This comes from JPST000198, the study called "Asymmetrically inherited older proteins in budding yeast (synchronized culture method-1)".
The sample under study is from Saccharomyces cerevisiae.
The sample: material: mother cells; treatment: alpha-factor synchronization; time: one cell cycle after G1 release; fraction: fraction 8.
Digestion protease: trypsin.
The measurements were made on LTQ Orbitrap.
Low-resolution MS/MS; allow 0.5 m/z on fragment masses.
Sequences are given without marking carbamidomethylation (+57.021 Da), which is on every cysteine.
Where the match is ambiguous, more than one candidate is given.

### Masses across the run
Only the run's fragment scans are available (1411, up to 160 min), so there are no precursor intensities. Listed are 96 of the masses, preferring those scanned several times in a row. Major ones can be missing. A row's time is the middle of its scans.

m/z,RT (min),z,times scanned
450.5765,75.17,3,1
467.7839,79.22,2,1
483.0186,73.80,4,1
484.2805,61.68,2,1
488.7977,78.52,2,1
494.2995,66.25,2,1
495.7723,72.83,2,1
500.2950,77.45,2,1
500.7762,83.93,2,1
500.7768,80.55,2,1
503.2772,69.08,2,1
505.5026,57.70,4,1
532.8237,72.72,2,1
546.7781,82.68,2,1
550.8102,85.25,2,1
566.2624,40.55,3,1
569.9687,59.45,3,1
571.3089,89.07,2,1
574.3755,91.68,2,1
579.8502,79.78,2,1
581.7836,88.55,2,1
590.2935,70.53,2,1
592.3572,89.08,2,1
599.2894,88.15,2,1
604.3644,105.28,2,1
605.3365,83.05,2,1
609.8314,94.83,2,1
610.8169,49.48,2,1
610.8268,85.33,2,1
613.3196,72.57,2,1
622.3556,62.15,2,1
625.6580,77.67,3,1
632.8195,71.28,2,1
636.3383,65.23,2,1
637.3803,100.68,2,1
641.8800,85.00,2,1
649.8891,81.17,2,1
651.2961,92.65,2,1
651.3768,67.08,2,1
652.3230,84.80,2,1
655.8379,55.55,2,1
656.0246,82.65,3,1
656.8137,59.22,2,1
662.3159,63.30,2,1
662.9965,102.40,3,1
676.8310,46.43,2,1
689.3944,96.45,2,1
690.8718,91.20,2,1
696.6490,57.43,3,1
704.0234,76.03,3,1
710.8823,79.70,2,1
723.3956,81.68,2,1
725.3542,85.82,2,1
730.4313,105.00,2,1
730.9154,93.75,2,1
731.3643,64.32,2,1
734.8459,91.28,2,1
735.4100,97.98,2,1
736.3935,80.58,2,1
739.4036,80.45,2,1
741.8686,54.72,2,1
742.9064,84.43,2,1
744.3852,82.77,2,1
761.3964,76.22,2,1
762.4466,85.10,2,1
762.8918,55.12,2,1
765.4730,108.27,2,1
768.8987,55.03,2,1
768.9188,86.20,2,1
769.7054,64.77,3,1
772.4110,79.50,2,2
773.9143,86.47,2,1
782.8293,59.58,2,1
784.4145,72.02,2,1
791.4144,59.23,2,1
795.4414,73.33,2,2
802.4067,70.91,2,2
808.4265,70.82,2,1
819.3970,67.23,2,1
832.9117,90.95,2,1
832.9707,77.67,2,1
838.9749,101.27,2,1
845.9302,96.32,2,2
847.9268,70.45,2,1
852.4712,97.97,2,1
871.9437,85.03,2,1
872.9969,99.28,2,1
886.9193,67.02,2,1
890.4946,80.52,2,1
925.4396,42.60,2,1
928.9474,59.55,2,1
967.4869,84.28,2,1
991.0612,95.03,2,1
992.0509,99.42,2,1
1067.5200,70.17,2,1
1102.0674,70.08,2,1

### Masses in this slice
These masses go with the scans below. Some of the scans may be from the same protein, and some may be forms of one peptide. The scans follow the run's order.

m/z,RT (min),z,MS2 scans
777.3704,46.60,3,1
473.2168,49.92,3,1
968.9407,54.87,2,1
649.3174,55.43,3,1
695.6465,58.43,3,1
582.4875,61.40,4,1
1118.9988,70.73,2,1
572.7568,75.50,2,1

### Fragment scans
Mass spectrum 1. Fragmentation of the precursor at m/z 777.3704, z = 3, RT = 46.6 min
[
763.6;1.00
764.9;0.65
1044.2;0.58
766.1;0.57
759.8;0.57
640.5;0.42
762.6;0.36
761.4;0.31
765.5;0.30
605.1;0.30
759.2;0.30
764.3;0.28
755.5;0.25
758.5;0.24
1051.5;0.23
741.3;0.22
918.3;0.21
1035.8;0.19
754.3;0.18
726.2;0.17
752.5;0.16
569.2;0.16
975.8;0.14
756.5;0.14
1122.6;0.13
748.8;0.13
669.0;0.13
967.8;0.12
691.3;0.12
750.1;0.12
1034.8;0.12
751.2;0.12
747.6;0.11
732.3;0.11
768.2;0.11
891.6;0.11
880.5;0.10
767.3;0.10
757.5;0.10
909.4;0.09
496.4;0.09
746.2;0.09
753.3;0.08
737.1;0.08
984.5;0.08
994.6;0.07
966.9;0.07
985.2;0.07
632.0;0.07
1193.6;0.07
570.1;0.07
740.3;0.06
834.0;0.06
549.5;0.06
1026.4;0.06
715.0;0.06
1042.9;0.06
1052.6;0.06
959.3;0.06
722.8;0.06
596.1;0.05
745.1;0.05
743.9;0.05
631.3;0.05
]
Call: STAHVSSTHNDAAGNTDDSVLPK[Label:13C(6)] (confidence 0.99)
Fragment annotation: 549.5 y5, 880.5 y8 +TDD, 994.6 y9 +N, 1051.5 y10 +G, 1122.6 y11 +A, 1193.6 y12 +A, 918.3 y18++, 967.8 y19++ +V, 691.3 y20+++ +H, 496.4 b5, 569.2 b11++, 605.1 b12++ +A, 640.5 b13++ +A, 669.0 b14++ +G, 726.2 b15++ +N, 834.0 b17++ +TD, 891.6 b18++ +D, 984.5 b20++ +SV, 753.3 b8-H2O, 631.3 b13-H2O++, 1052.6 y10 isotope

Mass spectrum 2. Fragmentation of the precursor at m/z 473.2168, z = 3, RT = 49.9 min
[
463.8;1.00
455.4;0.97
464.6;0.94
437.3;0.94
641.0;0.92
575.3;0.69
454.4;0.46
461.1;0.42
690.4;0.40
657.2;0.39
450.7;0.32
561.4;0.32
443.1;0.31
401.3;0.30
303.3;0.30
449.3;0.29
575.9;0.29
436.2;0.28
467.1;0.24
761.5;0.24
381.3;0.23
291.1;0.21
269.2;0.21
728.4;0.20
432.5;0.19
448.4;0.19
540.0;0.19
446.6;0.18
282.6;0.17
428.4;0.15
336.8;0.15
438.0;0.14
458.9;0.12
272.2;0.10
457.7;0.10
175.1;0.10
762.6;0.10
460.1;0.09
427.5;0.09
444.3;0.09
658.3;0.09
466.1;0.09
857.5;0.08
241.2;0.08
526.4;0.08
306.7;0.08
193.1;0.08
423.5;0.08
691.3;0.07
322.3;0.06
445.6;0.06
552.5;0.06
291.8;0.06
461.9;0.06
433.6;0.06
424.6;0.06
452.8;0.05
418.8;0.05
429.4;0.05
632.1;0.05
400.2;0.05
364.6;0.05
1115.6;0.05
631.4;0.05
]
Call: HMAWMAEEEKR (confidence 0.99)
Fragment annotation: 175.1 y1 +R, 303.3 y2 +K, 432.5 y3 +E, 561.4 y4 +E, 690.4 y5 +E, 761.5 y6 +A, 381.3 y6++, 540.0 y8++ +WM, 575.3 y9++ +A, 641.0 y10++ +M, 269.2 b2 +HM, 526.4 b4 +AW, 657.2 b5 +M, 728.4 b6 +A, 857.5 b7 +E, 1115.6 b9 +EE, 336.8 y5-H2O++, 438.0 y7-H2O++, 632.1 y10-H2O++, 322.3 b3-H2O, 241.2 a2, 433.6 y3 isotope, 658.3 b5 isotope, 691.3 y5 isotope, 762.6 y6 isotope

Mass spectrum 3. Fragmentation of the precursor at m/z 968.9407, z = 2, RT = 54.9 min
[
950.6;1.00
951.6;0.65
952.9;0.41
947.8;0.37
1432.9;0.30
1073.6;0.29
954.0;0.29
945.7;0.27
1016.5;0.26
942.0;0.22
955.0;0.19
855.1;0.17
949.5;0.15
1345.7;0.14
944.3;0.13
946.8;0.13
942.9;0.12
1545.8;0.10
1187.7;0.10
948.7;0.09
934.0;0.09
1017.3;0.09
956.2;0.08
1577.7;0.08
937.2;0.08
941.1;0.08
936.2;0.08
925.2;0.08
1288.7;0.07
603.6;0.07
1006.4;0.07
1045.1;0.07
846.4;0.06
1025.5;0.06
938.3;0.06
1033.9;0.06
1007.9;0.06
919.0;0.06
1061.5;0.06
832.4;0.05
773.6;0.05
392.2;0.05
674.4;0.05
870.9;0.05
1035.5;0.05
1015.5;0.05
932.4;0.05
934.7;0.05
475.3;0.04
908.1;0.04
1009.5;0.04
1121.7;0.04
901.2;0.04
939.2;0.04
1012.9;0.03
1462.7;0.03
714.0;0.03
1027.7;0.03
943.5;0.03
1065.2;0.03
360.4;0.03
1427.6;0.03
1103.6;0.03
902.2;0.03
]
Call: NNYLSGTNGPSSAAQDQGR (confidence 0.99)
Fragment annotation: 360.4 y3 +QGR, 475.3 y4 +D, 603.6 y5 +Q, 674.4 y6 +A, 832.4 y8 +SA, 1016.5 y10 +PS, 1073.6 y11 +G, 1187.7 y12 +N, 1288.7 y13 +T, 1345.7 y14 +G, 1432.9 y15 +S, 1545.8 y16 +L, 773.6 y16++, 855.1 y17++ +Y, 392.2 b3 +NNY, 1462.7 b15, 1577.7 b16 +D, 846.4 b8-H2O, 1017.3 y10 isotope

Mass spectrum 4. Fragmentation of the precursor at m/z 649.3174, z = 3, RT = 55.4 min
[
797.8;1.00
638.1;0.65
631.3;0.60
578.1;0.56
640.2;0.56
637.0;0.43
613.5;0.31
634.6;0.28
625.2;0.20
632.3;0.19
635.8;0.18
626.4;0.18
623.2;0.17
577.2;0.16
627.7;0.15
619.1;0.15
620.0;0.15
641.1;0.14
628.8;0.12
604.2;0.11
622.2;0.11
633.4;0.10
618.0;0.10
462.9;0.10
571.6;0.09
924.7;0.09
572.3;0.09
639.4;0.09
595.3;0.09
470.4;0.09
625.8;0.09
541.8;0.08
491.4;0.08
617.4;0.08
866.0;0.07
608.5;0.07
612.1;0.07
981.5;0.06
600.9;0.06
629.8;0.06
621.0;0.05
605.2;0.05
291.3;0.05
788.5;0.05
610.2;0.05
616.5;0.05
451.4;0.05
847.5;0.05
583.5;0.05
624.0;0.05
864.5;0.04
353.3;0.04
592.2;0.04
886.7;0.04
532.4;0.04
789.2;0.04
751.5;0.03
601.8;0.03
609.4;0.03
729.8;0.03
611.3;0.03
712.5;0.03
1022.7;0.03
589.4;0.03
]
Call: NTHPEALTTGPDELSHAR (confidence 0.99)
Fragment annotation: 470.4 y4, 712.5 y6 +EL, 924.7 y8 +PD, 462.9 y8++, 981.5 y9 +G, 491.4 y9++, 541.8 y10++ +T, 592.2 y11++ +T, 797.8 y15++, 866.0 y16++ +H, 578.1 y16+++, 353.3 b3 +NTH, 864.5 b8, 1022.7 b10 +TG, 618.0 b12++ +PD, 886.7 b17++, 847.5 b8-NH3, 622.2 a6

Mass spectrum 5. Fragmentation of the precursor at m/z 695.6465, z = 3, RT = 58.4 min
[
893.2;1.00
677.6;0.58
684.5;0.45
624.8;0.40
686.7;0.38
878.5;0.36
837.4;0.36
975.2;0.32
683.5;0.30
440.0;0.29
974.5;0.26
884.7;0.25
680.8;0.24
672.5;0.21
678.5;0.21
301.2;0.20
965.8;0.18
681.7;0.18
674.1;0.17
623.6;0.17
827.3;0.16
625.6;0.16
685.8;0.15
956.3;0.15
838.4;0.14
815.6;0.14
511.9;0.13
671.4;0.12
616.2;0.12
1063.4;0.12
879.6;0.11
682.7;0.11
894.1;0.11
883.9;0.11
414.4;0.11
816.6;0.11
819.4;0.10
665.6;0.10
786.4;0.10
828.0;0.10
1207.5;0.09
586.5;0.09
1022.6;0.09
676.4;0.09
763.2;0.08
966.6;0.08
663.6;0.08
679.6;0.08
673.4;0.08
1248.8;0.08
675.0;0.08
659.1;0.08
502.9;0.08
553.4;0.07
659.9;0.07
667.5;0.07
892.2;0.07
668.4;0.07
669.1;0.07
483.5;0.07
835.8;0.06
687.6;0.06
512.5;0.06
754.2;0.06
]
Call: HYMEEFPEGSPNNHLQR (confidence 0.99)
Fragment annotation: 553.4 y4, 667.5 y5 +N, 878.5 y7 +PN, 440.0 y7++, 483.5 y8++ +S, 1022.6 y9 +G, 511.9 y9++, 1248.8 y11 +PE, 624.8 y11++, 763.2 y13++ +EF, 827.3 y14++ +E, 893.2 y15++ +M, 974.5 y16++ +Y, 301.2 b2 +HY, 837.4 b6, 1063.4 b8 +PE, 1207.5 b10 +GS, 835.8 b14++, 892.2 b15++ +L, 956.3 b16++ +Q, 502.9 y9-H2O++, 819.4 b6-H2O, 838.4 b6 isotope, 879.6 y7 isotope

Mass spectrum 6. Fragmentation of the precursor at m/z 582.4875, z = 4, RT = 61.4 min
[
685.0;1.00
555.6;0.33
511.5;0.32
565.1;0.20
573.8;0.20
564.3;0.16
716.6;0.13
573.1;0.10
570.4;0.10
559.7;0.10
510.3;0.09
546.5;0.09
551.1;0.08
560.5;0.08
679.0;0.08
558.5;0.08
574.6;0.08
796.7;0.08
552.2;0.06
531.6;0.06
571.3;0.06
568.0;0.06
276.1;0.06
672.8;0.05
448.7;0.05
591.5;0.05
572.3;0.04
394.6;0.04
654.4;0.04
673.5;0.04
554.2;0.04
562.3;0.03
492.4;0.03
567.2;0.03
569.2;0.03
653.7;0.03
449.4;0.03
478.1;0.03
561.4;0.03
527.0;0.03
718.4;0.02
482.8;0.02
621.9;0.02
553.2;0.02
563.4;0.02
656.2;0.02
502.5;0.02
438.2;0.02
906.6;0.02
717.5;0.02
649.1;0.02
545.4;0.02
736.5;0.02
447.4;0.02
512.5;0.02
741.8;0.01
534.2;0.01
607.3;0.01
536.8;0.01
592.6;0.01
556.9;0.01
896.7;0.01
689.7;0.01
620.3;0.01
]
Call: DCPHIICSYCGATDDHYSR (confidence 0.99)
Fragment annotation: 562.3 y4, 511.5 y9++, 672.8 y11++ +YC, 716.6 y12++ +S, 685.0 y17+++, 276.1 b2 +DC, 510.3 b4 +PH, 573.8 b9++, 565.1 b9-H2O++ or b9-NH3++, 679.0 y17-H2O+++ or y17-NH3+++

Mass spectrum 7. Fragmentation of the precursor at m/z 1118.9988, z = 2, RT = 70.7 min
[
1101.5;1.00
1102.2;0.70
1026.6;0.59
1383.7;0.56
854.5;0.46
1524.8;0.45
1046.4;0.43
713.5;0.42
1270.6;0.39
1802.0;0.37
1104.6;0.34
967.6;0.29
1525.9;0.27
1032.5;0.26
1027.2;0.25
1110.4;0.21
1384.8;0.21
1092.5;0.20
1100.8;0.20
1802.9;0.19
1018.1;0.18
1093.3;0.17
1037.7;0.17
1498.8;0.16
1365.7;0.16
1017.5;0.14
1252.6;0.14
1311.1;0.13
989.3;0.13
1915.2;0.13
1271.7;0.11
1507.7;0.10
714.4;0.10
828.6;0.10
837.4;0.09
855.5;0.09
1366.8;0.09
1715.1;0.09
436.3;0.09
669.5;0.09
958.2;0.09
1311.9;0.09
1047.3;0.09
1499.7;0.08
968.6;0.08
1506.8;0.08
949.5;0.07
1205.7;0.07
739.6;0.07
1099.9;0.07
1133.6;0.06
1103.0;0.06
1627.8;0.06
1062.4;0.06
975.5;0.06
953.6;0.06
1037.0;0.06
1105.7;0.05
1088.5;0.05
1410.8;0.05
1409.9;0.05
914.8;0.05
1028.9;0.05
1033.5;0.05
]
Call: NAHISSEDIHTGFDSSFMNK (confidence 0.99)
Fragment annotation: 713.5 y6, 828.6 y7 +D, 975.5 y8 +F, 1032.5 y9 +G, 1133.6 y10 +T, 1270.6 y11 +H, 1383.7 y12 +I, 1498.8 y13 +D, 1627.8 y14 +E, 1802.0 y16 +SS, 958.2 y17++ +I, 1026.6 y18++ +H, 1062.4 y19++ +A, 436.3 b4, 854.5 b8, 967.6 b9 +I, 1104.6 b10 +H, 1205.7 b11 +T, 1409.9 b13 +GF, 1524.8 b14 +D, 1046.4 b19++, 1252.6 y11-H2O, 1365.7 y12-H2O, 1017.5 y18-H2O++, 837.4 b8-NH3, 949.5 b9-H2O, 1506.8 b14-H2O, 1507.7 b14-NH3, 1037.0 b19-H2O++, 1110.4 parent-H2O++, 714.4 y6 isotope, 855.5 b8 isotope, 968.6 b9 isotope, 1033.5 y9 isotope, 1105.7 b10 isotope, 1271.7 y11 isotope, 1366.8 y12-H2O isotope, 1384.8 y12 isotope, 1410.8 b13 isotope, 1499.7 y13 isotope, 1525.9 b14 isotope, 1802.9 y16 isotope

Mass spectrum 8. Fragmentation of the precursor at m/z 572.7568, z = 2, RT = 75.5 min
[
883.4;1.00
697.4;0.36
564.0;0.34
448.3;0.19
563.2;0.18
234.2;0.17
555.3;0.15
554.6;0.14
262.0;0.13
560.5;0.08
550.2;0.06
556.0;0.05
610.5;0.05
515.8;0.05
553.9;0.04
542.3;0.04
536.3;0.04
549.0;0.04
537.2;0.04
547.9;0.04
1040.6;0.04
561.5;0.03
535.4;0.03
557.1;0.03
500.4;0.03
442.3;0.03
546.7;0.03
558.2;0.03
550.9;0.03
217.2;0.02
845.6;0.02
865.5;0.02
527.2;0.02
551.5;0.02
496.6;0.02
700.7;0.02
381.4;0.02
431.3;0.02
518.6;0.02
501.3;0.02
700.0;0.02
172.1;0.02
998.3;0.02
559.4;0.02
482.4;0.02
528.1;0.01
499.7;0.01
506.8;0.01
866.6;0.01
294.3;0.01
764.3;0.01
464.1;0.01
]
Call: NFWSNDSFK (confidence 0.99)
Fragment annotation: 610.5 y5, 697.4 y6 +S, 883.4 y7 +W, 442.3 y7++, 515.8 y8++ +F, 262.0 b2 +NF, 448.3 b3 +W, 535.4 b4 +S, 865.5 y7-H2O, 234.2 a2, 564.0 parent-H2O++, 866.6 y7-H2O isotope

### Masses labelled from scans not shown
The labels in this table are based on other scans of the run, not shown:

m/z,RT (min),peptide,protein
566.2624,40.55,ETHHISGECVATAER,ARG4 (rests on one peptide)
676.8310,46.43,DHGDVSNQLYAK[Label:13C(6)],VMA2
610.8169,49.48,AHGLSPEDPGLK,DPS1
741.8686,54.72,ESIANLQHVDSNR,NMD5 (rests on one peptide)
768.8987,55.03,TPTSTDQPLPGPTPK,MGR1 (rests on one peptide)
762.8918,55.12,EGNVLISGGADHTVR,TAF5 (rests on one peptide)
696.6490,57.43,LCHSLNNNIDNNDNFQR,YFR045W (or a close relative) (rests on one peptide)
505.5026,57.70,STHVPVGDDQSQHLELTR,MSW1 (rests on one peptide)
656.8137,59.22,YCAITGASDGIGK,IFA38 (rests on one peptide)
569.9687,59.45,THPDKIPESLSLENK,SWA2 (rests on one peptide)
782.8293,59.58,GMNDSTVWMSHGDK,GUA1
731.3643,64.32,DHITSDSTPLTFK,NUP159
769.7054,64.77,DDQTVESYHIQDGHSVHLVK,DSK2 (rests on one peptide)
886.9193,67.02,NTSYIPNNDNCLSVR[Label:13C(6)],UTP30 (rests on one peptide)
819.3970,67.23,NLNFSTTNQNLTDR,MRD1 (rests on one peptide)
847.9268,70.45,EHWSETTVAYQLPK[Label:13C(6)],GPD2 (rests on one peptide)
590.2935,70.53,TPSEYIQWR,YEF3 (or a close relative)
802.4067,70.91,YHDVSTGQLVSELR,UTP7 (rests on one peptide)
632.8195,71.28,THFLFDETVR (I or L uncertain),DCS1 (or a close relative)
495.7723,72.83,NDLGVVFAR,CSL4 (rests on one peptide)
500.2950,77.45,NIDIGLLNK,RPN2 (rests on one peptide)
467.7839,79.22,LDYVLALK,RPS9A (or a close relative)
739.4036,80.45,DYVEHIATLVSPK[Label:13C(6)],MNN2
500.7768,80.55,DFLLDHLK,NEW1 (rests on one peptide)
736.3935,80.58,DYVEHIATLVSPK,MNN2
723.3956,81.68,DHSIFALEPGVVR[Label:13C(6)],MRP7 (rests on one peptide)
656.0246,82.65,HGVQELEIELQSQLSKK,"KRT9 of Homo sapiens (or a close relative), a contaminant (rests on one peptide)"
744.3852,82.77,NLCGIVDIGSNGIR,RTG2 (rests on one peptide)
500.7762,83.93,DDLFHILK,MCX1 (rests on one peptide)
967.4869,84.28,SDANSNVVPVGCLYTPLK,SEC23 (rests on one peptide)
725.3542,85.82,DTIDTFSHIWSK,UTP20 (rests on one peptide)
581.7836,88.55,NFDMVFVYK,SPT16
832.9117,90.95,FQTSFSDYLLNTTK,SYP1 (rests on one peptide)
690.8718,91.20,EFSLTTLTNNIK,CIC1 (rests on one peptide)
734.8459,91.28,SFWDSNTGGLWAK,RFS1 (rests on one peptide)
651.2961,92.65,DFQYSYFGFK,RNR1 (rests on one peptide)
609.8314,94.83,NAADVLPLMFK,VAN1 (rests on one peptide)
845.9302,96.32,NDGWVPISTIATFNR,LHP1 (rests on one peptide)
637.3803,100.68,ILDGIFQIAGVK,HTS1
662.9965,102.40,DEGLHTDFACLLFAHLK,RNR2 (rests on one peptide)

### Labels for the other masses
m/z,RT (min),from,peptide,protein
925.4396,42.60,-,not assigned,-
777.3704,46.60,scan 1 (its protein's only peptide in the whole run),STAHVSSTHNDAAGNTDDSVLPK[Label:13C(6)],TAF4 (rests on one peptide)
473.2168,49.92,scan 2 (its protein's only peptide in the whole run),HMAWMAEEEKR,ANP1 (rests on one peptide)
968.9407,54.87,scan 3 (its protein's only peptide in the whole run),NNYLSGTNGPSSAAQDQGR,YPL247C (rests on one peptide)
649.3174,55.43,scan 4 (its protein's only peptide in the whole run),NTHPEALTTGPDELSHAR,INP52 (rests on one peptide)
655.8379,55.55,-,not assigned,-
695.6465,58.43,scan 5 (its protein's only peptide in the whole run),HYMEEFPEGSPNNHLQR,SNP1 (rests on one peptide)
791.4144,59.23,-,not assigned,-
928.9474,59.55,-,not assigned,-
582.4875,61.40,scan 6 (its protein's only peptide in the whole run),DCPHIICSYCGATDDHYSR,AIR2 (rests on one peptide)
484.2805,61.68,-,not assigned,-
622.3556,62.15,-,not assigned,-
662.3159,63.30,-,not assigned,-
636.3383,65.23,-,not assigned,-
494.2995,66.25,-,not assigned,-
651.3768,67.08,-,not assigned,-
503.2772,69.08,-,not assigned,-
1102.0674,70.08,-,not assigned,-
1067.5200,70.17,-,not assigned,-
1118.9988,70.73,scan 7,NAHISSEDIHTGFDSSFMNK,CDC37
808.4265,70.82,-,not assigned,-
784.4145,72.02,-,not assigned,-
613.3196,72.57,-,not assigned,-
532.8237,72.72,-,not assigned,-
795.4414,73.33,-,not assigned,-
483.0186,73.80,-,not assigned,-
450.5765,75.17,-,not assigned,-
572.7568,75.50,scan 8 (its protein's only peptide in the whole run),NFWSNDSFK,BLM10 (rests on one peptide)
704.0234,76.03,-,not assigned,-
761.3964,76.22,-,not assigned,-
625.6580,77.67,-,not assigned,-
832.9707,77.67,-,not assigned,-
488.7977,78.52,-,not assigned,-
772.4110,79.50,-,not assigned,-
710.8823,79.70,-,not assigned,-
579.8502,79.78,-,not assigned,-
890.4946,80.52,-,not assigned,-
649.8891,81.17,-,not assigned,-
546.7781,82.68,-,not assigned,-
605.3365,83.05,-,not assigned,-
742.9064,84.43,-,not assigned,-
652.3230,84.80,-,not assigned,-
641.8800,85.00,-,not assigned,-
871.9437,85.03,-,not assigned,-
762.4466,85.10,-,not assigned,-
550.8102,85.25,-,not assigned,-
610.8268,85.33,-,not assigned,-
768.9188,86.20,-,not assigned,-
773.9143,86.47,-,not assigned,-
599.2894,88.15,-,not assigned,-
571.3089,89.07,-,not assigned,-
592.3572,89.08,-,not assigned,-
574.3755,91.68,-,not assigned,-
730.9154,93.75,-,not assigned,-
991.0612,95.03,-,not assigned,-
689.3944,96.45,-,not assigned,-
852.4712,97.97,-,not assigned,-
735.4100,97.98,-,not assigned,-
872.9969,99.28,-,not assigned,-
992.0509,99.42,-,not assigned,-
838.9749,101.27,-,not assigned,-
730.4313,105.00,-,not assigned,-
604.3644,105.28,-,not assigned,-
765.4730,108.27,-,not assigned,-